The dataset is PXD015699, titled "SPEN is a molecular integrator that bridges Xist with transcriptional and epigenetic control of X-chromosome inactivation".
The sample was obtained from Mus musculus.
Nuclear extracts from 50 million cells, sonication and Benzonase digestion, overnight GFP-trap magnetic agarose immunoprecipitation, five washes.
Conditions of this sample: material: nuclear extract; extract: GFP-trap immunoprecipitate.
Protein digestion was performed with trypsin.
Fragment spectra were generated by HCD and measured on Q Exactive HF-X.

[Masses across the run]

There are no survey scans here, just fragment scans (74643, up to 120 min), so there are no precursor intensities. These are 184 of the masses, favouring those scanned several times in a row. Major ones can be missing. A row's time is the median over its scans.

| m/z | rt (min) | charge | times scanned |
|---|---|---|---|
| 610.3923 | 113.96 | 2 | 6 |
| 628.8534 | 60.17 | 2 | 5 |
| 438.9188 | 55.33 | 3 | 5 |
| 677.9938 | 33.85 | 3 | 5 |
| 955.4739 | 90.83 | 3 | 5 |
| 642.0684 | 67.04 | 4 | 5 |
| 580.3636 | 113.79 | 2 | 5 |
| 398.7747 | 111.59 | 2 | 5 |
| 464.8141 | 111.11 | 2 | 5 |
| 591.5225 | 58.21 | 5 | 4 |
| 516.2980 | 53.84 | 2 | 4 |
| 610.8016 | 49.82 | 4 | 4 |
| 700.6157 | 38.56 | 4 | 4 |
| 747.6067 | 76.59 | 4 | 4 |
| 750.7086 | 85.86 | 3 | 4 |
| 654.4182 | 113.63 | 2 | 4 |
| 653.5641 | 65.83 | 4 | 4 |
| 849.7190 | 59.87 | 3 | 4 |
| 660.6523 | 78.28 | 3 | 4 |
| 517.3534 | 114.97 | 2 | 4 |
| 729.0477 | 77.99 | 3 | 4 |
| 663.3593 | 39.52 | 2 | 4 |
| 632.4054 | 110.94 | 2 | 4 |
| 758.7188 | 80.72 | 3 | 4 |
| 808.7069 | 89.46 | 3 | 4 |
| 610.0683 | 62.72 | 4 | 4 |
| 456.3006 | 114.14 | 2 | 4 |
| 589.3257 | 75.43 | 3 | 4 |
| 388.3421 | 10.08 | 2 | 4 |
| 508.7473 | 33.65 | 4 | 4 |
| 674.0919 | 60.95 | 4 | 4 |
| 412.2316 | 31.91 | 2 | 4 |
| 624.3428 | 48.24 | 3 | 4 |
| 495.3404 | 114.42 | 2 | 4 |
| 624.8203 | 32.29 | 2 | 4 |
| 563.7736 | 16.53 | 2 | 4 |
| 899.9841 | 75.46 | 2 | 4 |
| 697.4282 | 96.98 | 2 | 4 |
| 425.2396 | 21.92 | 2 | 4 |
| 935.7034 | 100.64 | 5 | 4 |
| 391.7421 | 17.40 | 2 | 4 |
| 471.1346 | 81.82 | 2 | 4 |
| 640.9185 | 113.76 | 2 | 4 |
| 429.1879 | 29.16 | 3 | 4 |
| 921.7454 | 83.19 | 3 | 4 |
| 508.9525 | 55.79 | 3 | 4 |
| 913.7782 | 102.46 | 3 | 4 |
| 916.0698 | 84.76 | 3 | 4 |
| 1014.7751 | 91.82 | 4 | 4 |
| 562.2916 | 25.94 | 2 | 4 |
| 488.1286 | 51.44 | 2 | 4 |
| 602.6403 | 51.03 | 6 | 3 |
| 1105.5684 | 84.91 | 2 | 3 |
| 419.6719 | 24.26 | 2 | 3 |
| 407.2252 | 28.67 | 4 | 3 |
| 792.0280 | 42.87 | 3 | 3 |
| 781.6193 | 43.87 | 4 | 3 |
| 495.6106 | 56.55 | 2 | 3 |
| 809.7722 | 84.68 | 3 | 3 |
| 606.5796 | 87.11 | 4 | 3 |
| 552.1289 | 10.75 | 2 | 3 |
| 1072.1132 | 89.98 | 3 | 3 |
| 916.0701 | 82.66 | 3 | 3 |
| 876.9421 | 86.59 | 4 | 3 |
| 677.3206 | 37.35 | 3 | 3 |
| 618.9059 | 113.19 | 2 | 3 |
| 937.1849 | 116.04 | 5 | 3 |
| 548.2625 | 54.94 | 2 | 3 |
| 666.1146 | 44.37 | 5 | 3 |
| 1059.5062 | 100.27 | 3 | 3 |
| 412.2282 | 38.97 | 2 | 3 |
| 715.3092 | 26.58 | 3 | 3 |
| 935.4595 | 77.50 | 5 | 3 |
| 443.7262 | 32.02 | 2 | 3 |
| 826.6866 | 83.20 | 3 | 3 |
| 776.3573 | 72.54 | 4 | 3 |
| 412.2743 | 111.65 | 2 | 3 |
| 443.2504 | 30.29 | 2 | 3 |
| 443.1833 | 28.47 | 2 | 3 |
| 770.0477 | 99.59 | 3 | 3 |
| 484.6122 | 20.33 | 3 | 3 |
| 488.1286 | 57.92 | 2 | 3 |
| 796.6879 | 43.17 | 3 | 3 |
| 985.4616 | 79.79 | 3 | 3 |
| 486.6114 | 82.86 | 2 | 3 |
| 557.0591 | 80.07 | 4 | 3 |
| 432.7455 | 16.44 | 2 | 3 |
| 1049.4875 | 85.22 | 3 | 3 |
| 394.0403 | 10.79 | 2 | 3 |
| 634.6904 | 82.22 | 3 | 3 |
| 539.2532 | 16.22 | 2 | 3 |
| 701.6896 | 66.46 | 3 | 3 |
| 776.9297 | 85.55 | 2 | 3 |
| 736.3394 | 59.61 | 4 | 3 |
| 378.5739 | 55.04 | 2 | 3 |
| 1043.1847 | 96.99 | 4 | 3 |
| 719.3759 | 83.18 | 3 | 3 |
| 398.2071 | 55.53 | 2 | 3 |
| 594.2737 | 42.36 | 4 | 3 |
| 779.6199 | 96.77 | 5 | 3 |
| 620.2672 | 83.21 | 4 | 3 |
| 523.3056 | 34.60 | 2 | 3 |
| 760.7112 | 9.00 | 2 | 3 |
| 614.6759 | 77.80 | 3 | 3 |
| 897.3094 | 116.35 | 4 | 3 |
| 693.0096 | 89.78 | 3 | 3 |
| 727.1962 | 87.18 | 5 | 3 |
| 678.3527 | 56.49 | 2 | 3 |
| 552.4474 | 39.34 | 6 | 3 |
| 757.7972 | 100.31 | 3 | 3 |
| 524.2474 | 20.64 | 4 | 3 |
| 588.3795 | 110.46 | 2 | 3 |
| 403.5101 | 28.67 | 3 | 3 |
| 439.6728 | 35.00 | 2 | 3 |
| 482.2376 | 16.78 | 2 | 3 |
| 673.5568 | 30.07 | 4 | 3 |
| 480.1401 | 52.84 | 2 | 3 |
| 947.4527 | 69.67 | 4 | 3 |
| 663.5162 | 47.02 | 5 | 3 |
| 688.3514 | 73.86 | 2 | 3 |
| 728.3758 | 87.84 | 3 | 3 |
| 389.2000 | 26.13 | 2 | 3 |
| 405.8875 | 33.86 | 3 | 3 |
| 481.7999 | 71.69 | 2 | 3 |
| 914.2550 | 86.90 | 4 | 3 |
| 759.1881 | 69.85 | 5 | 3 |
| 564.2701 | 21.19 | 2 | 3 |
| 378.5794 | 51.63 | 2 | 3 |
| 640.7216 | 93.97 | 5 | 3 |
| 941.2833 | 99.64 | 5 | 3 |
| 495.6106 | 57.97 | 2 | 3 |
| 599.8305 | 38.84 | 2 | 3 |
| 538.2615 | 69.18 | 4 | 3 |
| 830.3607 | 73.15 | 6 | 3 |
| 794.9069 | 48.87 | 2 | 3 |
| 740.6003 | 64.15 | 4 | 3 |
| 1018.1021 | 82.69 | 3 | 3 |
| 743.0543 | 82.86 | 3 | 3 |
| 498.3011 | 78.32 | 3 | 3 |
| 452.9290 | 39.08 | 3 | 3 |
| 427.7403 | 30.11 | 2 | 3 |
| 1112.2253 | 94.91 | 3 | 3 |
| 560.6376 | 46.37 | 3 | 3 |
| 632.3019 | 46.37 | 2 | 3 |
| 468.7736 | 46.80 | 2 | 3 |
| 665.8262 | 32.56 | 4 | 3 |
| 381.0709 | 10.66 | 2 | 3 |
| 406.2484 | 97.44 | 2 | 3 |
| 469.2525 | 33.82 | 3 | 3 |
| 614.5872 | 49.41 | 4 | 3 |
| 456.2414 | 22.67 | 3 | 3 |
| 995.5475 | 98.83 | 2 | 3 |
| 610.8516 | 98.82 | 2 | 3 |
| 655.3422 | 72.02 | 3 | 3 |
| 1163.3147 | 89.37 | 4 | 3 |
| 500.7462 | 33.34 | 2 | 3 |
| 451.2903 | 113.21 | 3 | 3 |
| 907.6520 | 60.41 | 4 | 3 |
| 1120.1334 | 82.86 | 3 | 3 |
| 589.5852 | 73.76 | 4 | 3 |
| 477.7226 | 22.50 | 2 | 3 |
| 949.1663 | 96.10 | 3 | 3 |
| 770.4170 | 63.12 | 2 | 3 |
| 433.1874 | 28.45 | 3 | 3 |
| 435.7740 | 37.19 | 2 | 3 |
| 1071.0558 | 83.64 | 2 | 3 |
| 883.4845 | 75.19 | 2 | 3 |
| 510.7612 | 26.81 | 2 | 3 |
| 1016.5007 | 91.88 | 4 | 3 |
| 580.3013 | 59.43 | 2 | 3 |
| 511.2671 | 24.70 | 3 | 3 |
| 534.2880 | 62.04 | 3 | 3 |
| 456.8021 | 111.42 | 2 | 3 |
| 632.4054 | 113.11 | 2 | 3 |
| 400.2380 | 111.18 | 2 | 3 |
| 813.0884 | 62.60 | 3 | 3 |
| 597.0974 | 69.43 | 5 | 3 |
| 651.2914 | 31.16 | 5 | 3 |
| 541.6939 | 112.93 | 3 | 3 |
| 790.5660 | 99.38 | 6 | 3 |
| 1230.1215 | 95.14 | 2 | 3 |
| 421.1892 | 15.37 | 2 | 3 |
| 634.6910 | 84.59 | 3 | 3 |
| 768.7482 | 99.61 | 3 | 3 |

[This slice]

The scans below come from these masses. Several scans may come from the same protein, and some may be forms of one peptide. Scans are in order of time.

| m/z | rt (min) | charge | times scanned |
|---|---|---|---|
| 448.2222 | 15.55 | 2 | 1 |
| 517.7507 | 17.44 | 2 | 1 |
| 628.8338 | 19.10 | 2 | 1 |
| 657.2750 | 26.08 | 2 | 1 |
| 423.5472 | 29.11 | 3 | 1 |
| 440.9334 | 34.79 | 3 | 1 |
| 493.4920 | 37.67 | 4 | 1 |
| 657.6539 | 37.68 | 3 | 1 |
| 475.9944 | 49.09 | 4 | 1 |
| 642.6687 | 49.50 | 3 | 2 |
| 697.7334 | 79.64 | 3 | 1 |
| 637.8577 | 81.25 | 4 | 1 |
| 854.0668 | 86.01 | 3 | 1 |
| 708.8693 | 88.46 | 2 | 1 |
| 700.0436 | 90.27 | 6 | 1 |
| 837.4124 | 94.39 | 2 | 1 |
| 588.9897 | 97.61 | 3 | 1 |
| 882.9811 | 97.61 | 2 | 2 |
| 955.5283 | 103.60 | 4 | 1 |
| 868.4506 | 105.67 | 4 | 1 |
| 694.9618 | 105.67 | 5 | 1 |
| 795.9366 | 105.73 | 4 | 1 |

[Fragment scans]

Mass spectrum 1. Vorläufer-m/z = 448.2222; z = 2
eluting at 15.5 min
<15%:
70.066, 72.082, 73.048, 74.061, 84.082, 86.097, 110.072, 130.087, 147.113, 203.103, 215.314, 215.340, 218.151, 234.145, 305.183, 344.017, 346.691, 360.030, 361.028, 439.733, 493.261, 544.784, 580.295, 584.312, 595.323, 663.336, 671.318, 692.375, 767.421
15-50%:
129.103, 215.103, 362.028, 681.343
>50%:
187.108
Matched peaks: 147.113 is y1 +K | 218.151 is y2 +A | 305.183 is y3 +S | 493.261 is y5 +ST | 580.295 is y6 +S | 681.343 is y7 +T | 215.103 is b2 +DV | 129.103 is y1-H2O | 130.087 is y1-NH3 | 663.336 is y7-H2O | 187.108 is a2 | 72.082 is imm. V | 74.061 is imm. T | 84.082 is imm. K-NH3
Match: DVTSSTSAK
ID confidence: 99%
Protein: UPF0688 protein C1orf174 homolog (Q80WR5)

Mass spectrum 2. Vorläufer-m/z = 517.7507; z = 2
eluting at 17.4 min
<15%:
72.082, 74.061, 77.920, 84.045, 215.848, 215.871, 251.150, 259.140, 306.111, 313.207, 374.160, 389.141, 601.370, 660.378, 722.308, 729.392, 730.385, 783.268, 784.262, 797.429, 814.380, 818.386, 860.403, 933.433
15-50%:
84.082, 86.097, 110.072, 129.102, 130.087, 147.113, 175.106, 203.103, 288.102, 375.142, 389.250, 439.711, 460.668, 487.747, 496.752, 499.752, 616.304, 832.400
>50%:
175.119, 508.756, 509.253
Matched peaks: 147.113 is y1 +K | 616.304 is y6 | 729.392 is y7 +L | 832.400 is y8 +C | 203.103 is b2 +TT | 306.111 is b3 +C | 129.102 is y1-H2O | 130.087 is y1-NH3 | 814.380 is y8-H2O | 288.102 is b3-H2O | 74.061 is a1 | 175.106 is a2 | 84.082 is imm. K-NH3 | 86.097 is imm. L/I | 110.072 is imm. H
Match: TTCLASSSHK
ID confidence: 99%
Protein: UPF0688 protein C1orf174 homolog (Q80WR5)

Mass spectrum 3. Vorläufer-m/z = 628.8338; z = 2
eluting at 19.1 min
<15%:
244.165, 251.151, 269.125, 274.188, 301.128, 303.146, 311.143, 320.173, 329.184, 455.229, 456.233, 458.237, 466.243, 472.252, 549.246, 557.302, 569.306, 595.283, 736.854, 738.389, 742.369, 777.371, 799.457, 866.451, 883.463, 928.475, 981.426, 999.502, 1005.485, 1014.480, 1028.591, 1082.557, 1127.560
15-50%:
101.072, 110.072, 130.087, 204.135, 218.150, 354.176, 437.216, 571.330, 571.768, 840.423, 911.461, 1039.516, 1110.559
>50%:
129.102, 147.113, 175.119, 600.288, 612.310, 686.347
Matched peaks: 147.113 is y1 +K | 218.150 is y2 +A | 928.475 is y9 | 999.502 is y10 +A | 458.237 is b4 | 557.302 is b5 +V | 686.347 is b6 +E | 840.423 is b8 +PG | 911.461 is b9 +A | 456.233 is b9^2 | 1039.516 is b10 +Q | 1110.559 is b11 +A | 129.102 is y1-H2O | 130.087 is y1-NH3 | 329.184 is y3-NH3 | 569.306 is y11-H2O^2 | 883.463 is a9 | 1082.557 is a11 | 354.176 is PGAQ internal | 101.072 is imm. Q
Match: TRAEVEPGAQAK
ID confidence: 99%
Protein: G-protein coupled receptor-associated sorting protein 1 (Gprasp1, Q5U4C1)

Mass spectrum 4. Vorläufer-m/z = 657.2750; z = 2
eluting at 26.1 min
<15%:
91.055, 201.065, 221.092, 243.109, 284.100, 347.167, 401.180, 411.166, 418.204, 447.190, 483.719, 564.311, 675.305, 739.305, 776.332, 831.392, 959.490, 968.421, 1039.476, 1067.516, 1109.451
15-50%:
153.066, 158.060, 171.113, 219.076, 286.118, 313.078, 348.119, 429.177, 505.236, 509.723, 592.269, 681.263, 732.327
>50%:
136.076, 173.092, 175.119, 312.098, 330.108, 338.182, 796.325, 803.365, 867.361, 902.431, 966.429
Matched peaks: none made
Match: unidentified

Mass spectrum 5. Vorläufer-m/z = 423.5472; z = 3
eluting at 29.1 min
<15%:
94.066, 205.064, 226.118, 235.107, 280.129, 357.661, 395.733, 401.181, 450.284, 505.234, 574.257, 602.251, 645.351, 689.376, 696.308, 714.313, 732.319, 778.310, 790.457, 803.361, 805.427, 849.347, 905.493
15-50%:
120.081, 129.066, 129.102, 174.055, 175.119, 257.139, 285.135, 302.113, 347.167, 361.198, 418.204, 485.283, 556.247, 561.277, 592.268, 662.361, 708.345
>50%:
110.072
Matched peaks: 175.119 is y1 +R | 450.284 is y3 +FK | 662.361 is y5 +PD | 790.457 is y6 +K | 395.733 is y6^2 | 905.493 is y7 +D | 401.181 is b7-H2O^2 | 120.081 is imm. F
Match: TDFDKPDFKR
ID confidence: 99%
Protein: S1 RNA-binding domain-containing protein 1 (Srbd1, Q497V5)

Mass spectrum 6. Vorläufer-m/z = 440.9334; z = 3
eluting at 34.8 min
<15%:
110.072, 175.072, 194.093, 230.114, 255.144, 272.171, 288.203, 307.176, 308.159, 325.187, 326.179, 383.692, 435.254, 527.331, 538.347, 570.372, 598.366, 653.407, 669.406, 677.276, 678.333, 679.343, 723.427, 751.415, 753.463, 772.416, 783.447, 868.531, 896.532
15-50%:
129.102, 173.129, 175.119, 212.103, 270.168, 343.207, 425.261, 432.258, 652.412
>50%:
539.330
Matched peaks: 175.119 is y1 +R | 288.203 is y2 +L | 425.261 is y3 +H | 538.347 is y4 +L | 723.427 is y6 +AN | 527.331 is b5 | 598.366 is b6 +A | 669.406 is b7 +A | 783.447 is b8 +N | 896.532 is b9 +L | 570.372 is a6 | 868.531 is a9 | 435.254 is precursor-NH3^3 | 110.072 is imm. H
Match: VRAISAANLHLR
ID confidence: 99%
Protein: Pre-mRNA-processing-splicing factor 8 (Prpf8, Q99PV0)
Further peaks fit a co-eluting peptide: QTLPVAPR (2+), giving 230.114 is b2 | 272.171 is y2 | 343.207 is y3 | 539.330 is y5 | 652.412 is y6 | 753.463 is y7

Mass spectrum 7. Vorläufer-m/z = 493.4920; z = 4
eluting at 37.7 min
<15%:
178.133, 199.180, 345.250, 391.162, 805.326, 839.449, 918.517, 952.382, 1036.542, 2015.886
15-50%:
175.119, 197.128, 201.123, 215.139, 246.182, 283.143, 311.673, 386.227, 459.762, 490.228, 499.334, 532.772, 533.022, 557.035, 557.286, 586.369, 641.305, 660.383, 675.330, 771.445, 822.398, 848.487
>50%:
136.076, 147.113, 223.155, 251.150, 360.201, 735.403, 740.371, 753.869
Matched peaks: 175.119 is y1 +R | 499.334 is y4 +PVK | 586.369 is y5 +S | 771.445 is y7 +GQ | 386.227 is y7^2 | 918.517 is y8 +F | 459.762 is y8^2 | 805.326 is b7 | 952.382 is b8 +F | 740.371 is y13-H2O^2
Match: KEESEDSFTFGQSPVKR
ID confidence: 90%
Protein: S1 RNA-binding domain-containing protein 1 (Srbd1, Q497V5)
Further peaks fit a co-eluting peptide: HINFEVVK (2+), giving 147.113 is y1 | 246.182 is y2 | 251.150 is b2 | 345.250 is y3 | 641.305 is b5 | 735.403 is y6 | 848.487 is y7

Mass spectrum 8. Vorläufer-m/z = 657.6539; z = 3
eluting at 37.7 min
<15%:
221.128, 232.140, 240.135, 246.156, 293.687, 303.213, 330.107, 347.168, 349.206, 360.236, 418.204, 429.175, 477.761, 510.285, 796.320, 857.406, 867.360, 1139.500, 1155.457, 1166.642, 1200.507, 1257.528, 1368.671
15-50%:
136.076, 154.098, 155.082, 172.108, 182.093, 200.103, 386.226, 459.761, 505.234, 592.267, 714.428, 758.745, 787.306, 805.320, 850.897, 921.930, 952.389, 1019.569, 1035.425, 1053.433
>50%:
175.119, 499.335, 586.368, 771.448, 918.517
Same neutral mass as scan 7, in a different charge state and at about the same time. Shared peaks include that scan's b8, y1, y4, y5, y7, y7^2, y8 and y8^2.
Matched peaks: 175.119 is y1 +R | 303.213 is y2 +K | 499.335 is y4 +PV | 586.368 is y5 +S | 293.687 is y5^2 | 714.428 is y6 +Q | 771.448 is y7 +G | 386.226 is y7^2 | 918.517 is y8 +F | 459.761 is y8^2 | 1019.569 is y9 +T | 510.285 is y9^2 | 1166.642 is y10 +F | 857.406 is y15^2 | 921.930 is y16^2 +E | 805.320 is b7 | 952.389 is b8 +F | 1053.433 is b9 +T | 1200.507 is b10 +F | 1257.528 is b11 +G | 349.206 is y6-NH3^2 | 240.135 is b2-H2O | 787.306 is b7-H2O | 1035.425 is b9-H2O
Match: KEESEDSFTFGQSPVKR
ID confidence: 99%
Protein: S1 RNA-binding domain-containing protein 1 (Srbd1, Q497V5)

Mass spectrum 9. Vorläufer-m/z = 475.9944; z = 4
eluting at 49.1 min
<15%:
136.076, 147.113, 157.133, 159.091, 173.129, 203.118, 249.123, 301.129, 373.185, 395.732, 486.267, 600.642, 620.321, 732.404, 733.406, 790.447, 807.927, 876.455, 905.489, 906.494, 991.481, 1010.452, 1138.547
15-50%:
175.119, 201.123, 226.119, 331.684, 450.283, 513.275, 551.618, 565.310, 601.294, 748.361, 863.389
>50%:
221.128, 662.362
Compared with scan 5, the neutral mass is about 632.33 Da heavier. The peaks in common include that scan's y1, y3, y5, y6^2 and y7.
Matched peaks: 175.119 is y1 +R | 450.283 is y3 +FK | 565.310 is y4 +D | 662.362 is y5 +P | 331.684 is y5^2 | 395.732 is y6^2 +K | 905.489 is y7 +D | 513.275 is y12^3 | 551.618 is y13^3 +D | 600.642 is y14^3 +F | 249.123 is b2 +TF | 221.128 is a2 | 373.185 is RTD internal | 486.267 is DIRT internal | 906.494 is y7 M+1
Match: TFDIRTDFDKPDFKR
ID confidence: 99%
Protein: S1 RNA-binding domain-containing protein 1 (Srbd1, Q497V5)

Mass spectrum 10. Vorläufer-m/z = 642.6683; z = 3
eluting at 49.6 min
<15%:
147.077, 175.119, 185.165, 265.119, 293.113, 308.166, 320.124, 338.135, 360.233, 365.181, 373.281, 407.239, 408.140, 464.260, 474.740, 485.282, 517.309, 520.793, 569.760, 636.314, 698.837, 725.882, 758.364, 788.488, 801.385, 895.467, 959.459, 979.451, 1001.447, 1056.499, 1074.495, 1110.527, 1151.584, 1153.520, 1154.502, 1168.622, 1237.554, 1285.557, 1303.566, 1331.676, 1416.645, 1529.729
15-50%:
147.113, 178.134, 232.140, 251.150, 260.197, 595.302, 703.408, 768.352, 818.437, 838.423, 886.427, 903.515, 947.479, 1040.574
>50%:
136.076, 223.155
Matched peaks: 147.113 is y1 +K | 260.197 is y2 +L | 373.281 is y3 +L | 788.488 is y7 | 903.515 is y8 +D | 1040.574 is y9 +H | 520.793 is y9^2 | 1168.622 is y10 +Q | 838.423 is y15^2 | 251.150 is b2 +HI | 407.239 is b4 +GV | 464.260 is b5 +G | 595.302 is b6 +M | 758.364 is b7 +Y | 886.427 is b8 +Q | 569.760 is b10^2 +HD | 768.352 is b14-H2O^2 | 223.155 is a2 | 136.076 is imm. Y
Match: HIGVGMYQHDVSQTLLK
ID confidence: 99%
Protein: S1 RNA-binding domain-containing protein 1 (Srbd1, Q497V5)

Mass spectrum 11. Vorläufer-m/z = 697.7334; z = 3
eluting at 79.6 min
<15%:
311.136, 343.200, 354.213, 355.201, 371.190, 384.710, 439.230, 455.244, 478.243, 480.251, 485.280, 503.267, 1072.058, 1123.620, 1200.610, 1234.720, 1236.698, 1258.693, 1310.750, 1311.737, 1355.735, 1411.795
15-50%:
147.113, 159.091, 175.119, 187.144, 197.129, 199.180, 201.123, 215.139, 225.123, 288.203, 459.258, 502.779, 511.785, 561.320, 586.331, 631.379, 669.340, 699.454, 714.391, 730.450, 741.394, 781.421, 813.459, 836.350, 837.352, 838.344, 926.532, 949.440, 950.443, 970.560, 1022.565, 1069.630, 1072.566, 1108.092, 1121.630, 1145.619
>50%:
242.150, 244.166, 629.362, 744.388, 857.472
Matched peaks: 147.113 is y1 +K | 244.166 is y2 +P | 459.258 is y4 +SQ | 629.362 is y6 +GL | 744.388 is y7 +D | 857.472 is y8 +I | 970.560 is y9 +I | 1069.630 is y10 +V | 242.150 is b2 +LQ | 343.200 is b3 +T | 781.421 is b7 | 1022.565 is b9 +LQ | 511.785 is b9^2 | 1121.630 is b10 +V | 561.320 is b10^2 | 1234.720 is b11 +I | 354.213 is y3-H2O | 355.201 is y3-NH3 | 225.123 is b2-NH3 | 502.779 is b9-H2O^2 | 503.267 is b9-NH3^2 | 187.144 is TL-CO internal | 197.129 is TL-H2O internal | 201.123 is TV internal | 215.139 is TL internal | 439.230 is TTVH internal
Match: LQTTVHTLQVIIDGLSQPK
ID confidence: 99%
Protein: S1 RNA-binding domain-containing protein 1 (Srbd1, Q497V5)

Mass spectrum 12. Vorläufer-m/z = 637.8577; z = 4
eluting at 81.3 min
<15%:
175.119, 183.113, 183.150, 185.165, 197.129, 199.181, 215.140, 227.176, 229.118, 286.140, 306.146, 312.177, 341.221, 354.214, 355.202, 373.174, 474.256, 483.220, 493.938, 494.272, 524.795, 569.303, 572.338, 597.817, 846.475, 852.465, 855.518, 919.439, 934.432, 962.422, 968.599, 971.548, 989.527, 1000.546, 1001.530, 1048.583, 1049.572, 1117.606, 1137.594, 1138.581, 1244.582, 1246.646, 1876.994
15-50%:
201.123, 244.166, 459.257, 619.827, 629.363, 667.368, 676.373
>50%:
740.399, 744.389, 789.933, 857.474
Compared with scan 11, this peptide measures about 457.22 Da heavier. Recurring here: that scan's y2, y4, y6, y7 and y8. Shifted by that mass, divided by the ion's charge: scan 11's b9^2 to 740.399 (b13^2 here), b10^2 to 789.933 (b14^2 here).
Matched peaks: 244.166 is y2 +PK | 459.257 is y4 +SQ | 572.338 is y5 +L | 629.363 is y6 +G | 744.389 is y7 +D | 857.474 is y8 +I | 1000.546 is b9 | 1137.594 is b10 +H | 569.303 is b10^2 | 619.827 is b11^2 +T | 676.373 is b12^2 +L | 740.399 is b13^2 +Q | 493.938 is b13^3 | 789.933 is b14^2 +V | 846.475 is b15^2 +I | 354.214 is y3-H2O | 355.202 is y3-NH3 | 667.368 is b12-H2O^2 | 183.113 is TV-H2O internal | 197.129 is TL-H2O internal | 199.181 is II-CO internal | 201.123 is TV internal | 215.140 is TL internal | 227.176 is II internal | 229.118 is ID internal | 286.140 is IDG internal | 341.221 is LQV internal | 373.174 is DGLS internal | 494.272 is b13^3 M+1
Match: TAERLQTTVHTLQVIIDGLSQPK
ID confidence: 99%
Protein: S1 RNA-binding domain-containing protein 1 (Srbd1, Q497V5)

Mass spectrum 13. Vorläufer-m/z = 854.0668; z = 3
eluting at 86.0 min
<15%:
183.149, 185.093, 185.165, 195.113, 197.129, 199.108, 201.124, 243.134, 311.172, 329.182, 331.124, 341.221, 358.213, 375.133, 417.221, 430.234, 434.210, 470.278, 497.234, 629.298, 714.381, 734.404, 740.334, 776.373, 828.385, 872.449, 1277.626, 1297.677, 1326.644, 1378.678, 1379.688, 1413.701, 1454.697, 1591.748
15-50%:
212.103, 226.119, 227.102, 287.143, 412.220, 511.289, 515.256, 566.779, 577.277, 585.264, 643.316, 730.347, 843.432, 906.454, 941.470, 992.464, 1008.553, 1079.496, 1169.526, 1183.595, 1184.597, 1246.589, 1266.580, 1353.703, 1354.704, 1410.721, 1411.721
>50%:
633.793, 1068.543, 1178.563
Matched peaks: 577.277 is y5 | 740.334 is y6 +Y | 1169.526 is y11 | 585.264 is y11^2 | 1266.580 is y12 +P | 633.793 is y12^2
Match: FFGNVELMQDLPPASSSYPSMSR
ID confidence: 60%
Also possible: other [40%]
Protein: UPF0688 protein C1orf174 homolog (Q80WR5), if the peptide is right
Further peaks fit a co-eluting peptide: SIQTVVSCLFNPENR (2+), giving 201.124 is b2 | 329.182 is b3 | 515.256 is y4 | 629.298 is y5 | 776.373 is y6 | 992.464 is y8 | 1079.496 is y9 | 1178.563 is y10 | 1277.626 is y11 | 1378.678 is y12

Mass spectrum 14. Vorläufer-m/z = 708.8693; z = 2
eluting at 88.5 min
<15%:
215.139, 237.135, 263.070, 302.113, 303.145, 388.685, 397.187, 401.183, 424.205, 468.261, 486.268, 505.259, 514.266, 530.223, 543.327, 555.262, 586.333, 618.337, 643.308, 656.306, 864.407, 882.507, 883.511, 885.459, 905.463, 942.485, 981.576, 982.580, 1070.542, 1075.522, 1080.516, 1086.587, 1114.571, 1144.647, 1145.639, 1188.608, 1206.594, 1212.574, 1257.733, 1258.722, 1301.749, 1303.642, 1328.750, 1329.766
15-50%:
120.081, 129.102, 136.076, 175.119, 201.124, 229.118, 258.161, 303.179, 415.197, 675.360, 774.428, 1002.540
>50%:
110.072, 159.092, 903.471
Matched peaks: 175.119 is y1 +R | 505.259 is y4 +QVC | 618.337 is y5 +L | 675.360 is y6 +G | 774.428 is y7 +V | 903.471 is y8 +E | 1002.540 is y9 +V | 1188.608 is y10 +W | 1303.642 is y11 +D | 229.118 is b2 +LD | 415.197 is b3 +W | 514.266 is b4 +V | 643.308 is b5 +E | 885.459 is y8-H2O | 397.187 is b3-H2O | 201.124 is a2 | 486.268 is a4 | 302.113 is DW internal | 401.183 is DWV internal | 530.223 is DWVE internal | 159.092 is imm. W
Match: LDWVEVGLQVCR
ID confidence: 99%
Protein: Pre-mRNA-processing-splicing factor 8 (Prpf8, Q99PV0)

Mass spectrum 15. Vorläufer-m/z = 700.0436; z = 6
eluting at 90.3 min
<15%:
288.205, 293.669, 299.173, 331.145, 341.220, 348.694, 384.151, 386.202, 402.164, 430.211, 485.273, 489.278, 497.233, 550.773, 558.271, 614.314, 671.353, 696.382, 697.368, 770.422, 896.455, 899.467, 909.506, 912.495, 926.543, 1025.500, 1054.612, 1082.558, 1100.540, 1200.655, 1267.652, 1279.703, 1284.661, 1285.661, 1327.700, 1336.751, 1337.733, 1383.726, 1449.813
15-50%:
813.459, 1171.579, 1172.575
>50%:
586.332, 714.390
Matched peaks: none made
Match: no confident match

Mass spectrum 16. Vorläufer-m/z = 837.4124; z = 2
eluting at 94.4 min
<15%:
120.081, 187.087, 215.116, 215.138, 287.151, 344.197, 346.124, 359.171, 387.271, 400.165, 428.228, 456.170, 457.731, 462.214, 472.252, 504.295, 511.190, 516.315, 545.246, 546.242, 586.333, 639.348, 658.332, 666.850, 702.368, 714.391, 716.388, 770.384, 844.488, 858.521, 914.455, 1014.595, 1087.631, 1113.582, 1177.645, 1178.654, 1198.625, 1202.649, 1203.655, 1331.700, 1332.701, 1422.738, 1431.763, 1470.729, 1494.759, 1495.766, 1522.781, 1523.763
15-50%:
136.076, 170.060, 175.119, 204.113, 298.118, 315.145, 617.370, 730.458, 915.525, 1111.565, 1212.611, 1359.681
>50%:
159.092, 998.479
Matched peaks: 175.119 is y1 +R | 639.348 is y5 | 770.384 is y6 +M | 998.479 is y8 +PM | 1111.565 is y9 +L | 1212.611 is y10 +T | 1359.681 is y11 +F | 315.145 is b2 +WQ | 462.214 is b3 +F | 298.118 is b2-NH3 | 545.246 is b4-H2O | 658.332 is b5-H2O | 287.151 is a2 | 215.138 is TL internal | 120.081 is imm. F | 136.076 is imm. Y | 159.092 is imm. W
Match: WQFTLPMMSTLYR
ID confidence: 99%
Protein: Pre-mRNA-processing-splicing factor 8 (Prpf8, Q99PV0)
Further peaks fit a co-eluting peptide: RLAYLLQQTDEYVANLTELVR (3+), giving 387.271 is y3 | 504.295 is b4 | 516.315 is y4 | 730.458 is b6 | 844.488 is y7 | 858.521 is b7 | 915.525 is y8 | 1014.595 is y9 | 1087.631 is b9 | 1202.649 is b10 | 1331.700 is b11 | 1494.759 is b12 | 1522.781 is y13

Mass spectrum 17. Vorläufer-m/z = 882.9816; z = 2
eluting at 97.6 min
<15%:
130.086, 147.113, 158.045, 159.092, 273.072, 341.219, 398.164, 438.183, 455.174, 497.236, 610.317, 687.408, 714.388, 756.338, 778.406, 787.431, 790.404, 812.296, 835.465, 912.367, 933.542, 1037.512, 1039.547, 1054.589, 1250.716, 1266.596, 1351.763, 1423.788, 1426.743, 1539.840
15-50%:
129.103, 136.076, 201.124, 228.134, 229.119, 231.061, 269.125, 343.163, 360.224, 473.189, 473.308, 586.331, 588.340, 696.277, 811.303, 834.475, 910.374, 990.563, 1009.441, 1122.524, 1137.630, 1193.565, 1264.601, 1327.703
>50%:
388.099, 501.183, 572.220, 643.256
Matched peaks: 147.113 is y1 +K | 360.224 is y4 +GVG | 473.308 is y5 +I | 588.340 is y6 +D | 687.408 is y7 +V | 834.475 is y8 +F | 933.542 is y9 +V | 990.563 is y10 +G | 1137.630 is y11 +F | 1250.716 is y12 +L | 1351.763 is y13 +T | 229.119 is b2 +VE | 343.163 is b3 +N | 129.103 is y1-H2O | 130.086 is y1-NH3 | 497.236 is b5-H2O | 610.317 is b6-H2O | 201.124 is a2
Match: VENATLFGVFVDIGVGK
ID confidence: 99%
Protein: S1 RNA-binding domain-containing protein 1 (Srbd1, Q497V5)

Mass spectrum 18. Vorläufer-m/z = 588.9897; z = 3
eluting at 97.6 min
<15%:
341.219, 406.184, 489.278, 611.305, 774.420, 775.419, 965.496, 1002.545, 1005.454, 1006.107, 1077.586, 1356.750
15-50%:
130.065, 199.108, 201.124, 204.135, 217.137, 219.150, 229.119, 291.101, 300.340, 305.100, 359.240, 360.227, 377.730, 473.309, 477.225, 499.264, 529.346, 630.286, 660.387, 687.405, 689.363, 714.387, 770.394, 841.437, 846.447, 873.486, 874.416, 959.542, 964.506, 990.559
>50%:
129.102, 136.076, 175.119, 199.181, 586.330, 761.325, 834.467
Same neutral mass as scan 17, in a different charge state and at about the same time. The peaks in common include scan 17's b2, y4, y5, y7, y8 and y10.
Matched peaks: 204.135 is y2 +GK | 360.227 is y4 +GV | 473.309 is y5 +I | 687.405 is y7 +VD | 834.467 is y8 +F | 990.559 is y10 +GV | 229.119 is b2 +VE | 129.102 is y1-H2O | 611.305 is b6-NH3 | 201.124 is a2
Match: VENATLFGVFVDIGVGK
ID confidence: 90%
Protein: S1 RNA-binding domain-containing protein 1 (Srbd1, Q497V5)

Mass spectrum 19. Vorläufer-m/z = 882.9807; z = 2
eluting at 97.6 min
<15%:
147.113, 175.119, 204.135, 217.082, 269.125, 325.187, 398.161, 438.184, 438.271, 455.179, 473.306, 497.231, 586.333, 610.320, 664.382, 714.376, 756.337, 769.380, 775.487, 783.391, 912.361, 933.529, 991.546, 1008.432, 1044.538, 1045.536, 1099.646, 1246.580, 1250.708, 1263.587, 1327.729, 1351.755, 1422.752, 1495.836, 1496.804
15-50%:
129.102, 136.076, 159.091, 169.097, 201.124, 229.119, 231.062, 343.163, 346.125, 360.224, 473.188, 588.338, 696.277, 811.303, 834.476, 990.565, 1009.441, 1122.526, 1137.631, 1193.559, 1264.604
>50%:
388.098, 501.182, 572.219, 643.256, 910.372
Same neutral mass as scan 18, in a different charge state and at about the same time. Shared peaks include that scan's b2, y2, y4, y5, y8 and y10.
Matched peaks: 147.113 is y1 +K | 204.135 is y2 +G | 360.224 is y4 +GV | 473.306 is y5 +I | 588.338 is y6 +D | 834.476 is y8 +FV | 933.529 is y9 +V | 990.565 is y10 +G | 1137.631 is y11 +F | 1250.708 is y12 +L | 1351.755 is y13 +T | 229.119 is b2 +VE | 343.163 is b3 +N | 129.102 is y1-H2O | 497.231 is b5-H2O | 610.320 is b6-H2O | 201.124 is a2
Match: VENATLFGVFVDIGVGK
ID confidence: 99%
Protein: S1 RNA-binding domain-containing protein 1 (Srbd1, Q497V5)

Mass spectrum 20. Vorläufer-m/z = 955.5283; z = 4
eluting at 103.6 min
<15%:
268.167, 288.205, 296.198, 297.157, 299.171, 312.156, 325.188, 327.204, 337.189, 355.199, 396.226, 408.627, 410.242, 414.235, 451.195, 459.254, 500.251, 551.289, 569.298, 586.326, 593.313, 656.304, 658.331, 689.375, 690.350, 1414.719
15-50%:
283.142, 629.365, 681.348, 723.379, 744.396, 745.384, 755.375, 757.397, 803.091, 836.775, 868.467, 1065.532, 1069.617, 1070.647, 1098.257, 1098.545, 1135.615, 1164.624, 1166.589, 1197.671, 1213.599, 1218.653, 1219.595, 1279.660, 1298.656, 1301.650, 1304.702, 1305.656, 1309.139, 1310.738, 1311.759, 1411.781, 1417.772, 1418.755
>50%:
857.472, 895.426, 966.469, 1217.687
Matched peaks: 459.254 is y4 | 629.365 is y6 +GL | 744.396 is y7 +D | 857.472 is y8 +I | 1069.617 is y10 +VI | 1197.671 is y11 +Q | 327.204 is b3 +INV | 414.235 is b4 +S | 355.199 is y3-NH3 | 396.226 is b4-H2O
Match: INVSLGKEGIEETAERLQTTVHTLQVIIDGLSQPK isolated at M+2
ID confidence: 60%
Also possible: other [40%]
Protein: S1 RNA-binding domain-containing protein 1 (Srbd1, Q497V5), if the peptide is right

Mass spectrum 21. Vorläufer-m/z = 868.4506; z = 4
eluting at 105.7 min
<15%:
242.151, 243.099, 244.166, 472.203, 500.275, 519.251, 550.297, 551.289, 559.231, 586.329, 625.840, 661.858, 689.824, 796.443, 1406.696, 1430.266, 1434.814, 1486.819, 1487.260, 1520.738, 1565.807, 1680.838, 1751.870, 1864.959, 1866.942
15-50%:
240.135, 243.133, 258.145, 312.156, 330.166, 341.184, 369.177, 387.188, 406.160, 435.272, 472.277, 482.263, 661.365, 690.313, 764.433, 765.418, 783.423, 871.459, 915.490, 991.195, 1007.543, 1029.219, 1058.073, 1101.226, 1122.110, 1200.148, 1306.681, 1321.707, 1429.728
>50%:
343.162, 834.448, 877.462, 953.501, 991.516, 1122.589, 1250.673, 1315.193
Matched peaks: 435.272 is y3 +FIR | 550.297 is y4 +D | 764.433 is y6 +TL | 1007.543 is y8 +KD | 1122.589 is y9 +D | 1250.673 is y10 +K | 625.840 is y10^2 | 1321.707 is y11 +A | 661.365 is y11^2 | 1434.814 is y12 +I | 1565.807 is y13 +M | 783.423 is y13^2 | 1680.838 is y14 +D | 1751.870 is y15 +A | 1864.959 is y16 +L | 1058.073 is y18^2 +HI | 1122.110 is y19^2 +Q | 1200.148 is y21^2 +GV | 1315.193 is y23^2 +ET | 991.195 is y26^3 +NDI | 258.145 is b3 +GLS | 387.188 is b4 +E | 500.275 is b5 +L | 1306.681 is y23-NH3^2 | 240.135 is b3-H2O | 369.177 is b4-H2O | 482.263 is b5-H2O | 472.277 is a5 | 243.133 is EL internal | 312.156 is LSE-H2O internal | 330.166 is LSE internal | 343.162 is LND internal | 472.203 is ELND internal
Match: GLSELNDIETGVQHILADMIAKDKDTLDFIR
ID confidence: 99%
Protein: S1 RNA-binding domain-containing protein 1 (Srbd1, Q497V5)

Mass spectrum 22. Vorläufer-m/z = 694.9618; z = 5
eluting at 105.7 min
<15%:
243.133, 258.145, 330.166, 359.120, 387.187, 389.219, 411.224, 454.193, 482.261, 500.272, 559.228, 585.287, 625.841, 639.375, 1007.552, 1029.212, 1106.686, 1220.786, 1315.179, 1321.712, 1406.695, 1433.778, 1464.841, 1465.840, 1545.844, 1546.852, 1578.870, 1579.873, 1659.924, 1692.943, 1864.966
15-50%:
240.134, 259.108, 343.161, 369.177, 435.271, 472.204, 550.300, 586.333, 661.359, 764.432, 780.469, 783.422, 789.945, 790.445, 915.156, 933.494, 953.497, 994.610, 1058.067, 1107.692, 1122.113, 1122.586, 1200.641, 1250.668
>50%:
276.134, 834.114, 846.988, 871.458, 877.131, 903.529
The same neutral mass as scan 21, in a different charge state and at about the same time. Shared peaks include that scan's y10, y10^2, y11, y11^2, y13^2, y16, y18^2 and y23^2.
Matched peaks: 435.271 is y3 +FIR | 550.300 is y4 +D | 764.432 is y6 +TL | 1007.552 is y8 +KD | 1122.586 is y9 +D | 1250.668 is y10 +K | 625.841 is y10^2 | 1321.712 is y11 +A | 661.359 is y11^2 | 783.422 is y13^2 +MI | 1864.966 is y16 +LAD | 1058.067 is y18^2 +HI | 834.114 is y22^3 | 1315.179 is y23^2 +E | 877.131 is y23^3 | 258.145 is b3 +GLS | 387.187 is b4 +E | 500.272 is b5 +L | 240.134 is b3-H2O | 369.177 is b4-H2O | 482.261 is b5-H2O | 330.166 is LSE internal | 343.161 is LND internal | 472.204 is ELND internal
Match: GLSELNDIETGVQHILADMIAKDKDTLDFIR
ID confidence: 99%
Protein: S1 RNA-binding domain-containing protein 1 (Srbd1, Q497V5)

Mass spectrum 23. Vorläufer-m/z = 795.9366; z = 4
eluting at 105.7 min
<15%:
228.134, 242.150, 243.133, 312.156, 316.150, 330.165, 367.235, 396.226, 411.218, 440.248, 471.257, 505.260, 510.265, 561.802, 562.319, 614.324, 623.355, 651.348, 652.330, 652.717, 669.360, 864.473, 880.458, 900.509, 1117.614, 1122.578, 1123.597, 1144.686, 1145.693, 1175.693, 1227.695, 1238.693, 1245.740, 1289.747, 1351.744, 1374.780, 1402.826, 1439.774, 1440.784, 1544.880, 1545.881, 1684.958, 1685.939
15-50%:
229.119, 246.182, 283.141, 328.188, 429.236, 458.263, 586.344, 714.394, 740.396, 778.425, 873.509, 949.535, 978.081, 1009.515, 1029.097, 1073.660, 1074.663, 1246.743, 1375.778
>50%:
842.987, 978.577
Matched peaks: 246.182 is y2 +VK | 458.263 is y4 +PD | 949.535 is y8 | 1175.693 is y10 +LL | 1289.747 is y11 +N | 1402.826 is y12 +L | 1684.958 is y15 +PGQ | 842.987 is y15^2 | 562.319 is y15^3 | 242.150 is b2 +QL | 669.360 is b7 | 740.396 is b8 +A | 440.248 is y4-H2O | 651.348 is b7-H2O | 652.330 is b7-NH3 | 1009.515 is b10-H2O | 283.141 is PGQ internal | 312.156 is PDV internal | 396.226 is PGQL internal | 510.265 is PGQLN internal | 623.355 is PGQLNL internal
Match: QLGLEGAAWTLLENPGQLNLLSYIKPDVK
ID confidence: 90%
Protein: S1 RNA-binding domain-containing protein 1 (Srbd1, Q497V5)

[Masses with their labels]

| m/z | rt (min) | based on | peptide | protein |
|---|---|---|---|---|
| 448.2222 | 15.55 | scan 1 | DVTSSTSAK | UPF0688 protein C1orf174 homolog (Q80WR5) |
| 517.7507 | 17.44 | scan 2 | TTCLASSSHK | UPF0688 protein C1orf174 homolog (Q80WR5) |
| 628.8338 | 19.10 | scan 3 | TRAEVEPGAQAK | Gprasp1 |
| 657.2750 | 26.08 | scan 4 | no label | - |
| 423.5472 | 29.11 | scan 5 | TDFDKPDFKR | Srbd1 |
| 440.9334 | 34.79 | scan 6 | VRAISAANLHLR | Prpf8 |
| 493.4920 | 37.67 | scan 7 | KEESEDSFTFGQSPVKR | Srbd1 |
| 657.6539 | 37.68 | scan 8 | KEESEDSFTFGQSPVKR | Srbd1 |
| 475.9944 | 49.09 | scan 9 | TFDIRTDFDKPDFKR | Srbd1 |
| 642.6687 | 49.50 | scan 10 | HIGVGMYQHDVSQTLLK | Srbd1 |
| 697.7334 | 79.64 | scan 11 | LQTTVHTLQVIIDGLSQPK | Srbd1 |
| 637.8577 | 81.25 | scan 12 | TAERLQTTVHTLQVIIDGLSQPK | Srbd1 |
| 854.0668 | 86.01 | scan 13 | FFGNVELMQDLPPASSSYPSMSR (uncertain) | UPF0688 protein C1orf174 homolog (Q80WR5), if the peptide is right |
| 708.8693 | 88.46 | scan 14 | LDWVEVGLQVCR | Prpf8 |
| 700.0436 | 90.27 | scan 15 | no label | - |
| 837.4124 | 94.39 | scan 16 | WQFTLPMMSTLYR | Prpf8 |
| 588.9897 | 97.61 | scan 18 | VENATLFGVFVDIGVGK | Srbd1 |
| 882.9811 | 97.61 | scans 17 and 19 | VENATLFGVFVDIGVGK | Srbd1 |
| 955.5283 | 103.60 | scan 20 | INVSLGKEGIEETAERLQTTVHTLQVIIDGLSQPK isolated at M+2 (uncertain) | Srbd1, if the peptide is right |
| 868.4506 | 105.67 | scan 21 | GLSELNDIETGVQHILADMIAKDKDTLDFIR | Srbd1 |
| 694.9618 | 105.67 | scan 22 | GLSELNDIETGVQHILADMIAKDKDTLDFIR | Srbd1 |
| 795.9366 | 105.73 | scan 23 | QLGLEGAAWTLLENPGQLNLLSYIKPDVK | Srbd1 |

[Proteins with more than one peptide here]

- Scans 1 and 2: 2 peptides of UPF0688 protein C1orf174 homolog (Q80WR5). These scans cover residues 31-49 of its 230 residues. Scan 13 may belong here too.
- Scans 5, 7, 8, 9, 10, 11, 12, 17, 18, 19, 21, 22 and 23: 9 peptides of S1 RNA-binding domain-containing protein 1 (Srbd1, Q497V5). These scans cover residues 162-178, 324-383, 671-687, 858-895 and 913-929 of its 982 residues. Scan 20 may belong here too.
- Scans 6, 14 and 16: 3 peptides of Pre-mRNA-processing-splicing factor 8 (Prpf8, Q99PV0). These scans cover residues 228-240, 487-498 and 2075-2086 of its 2335 residues.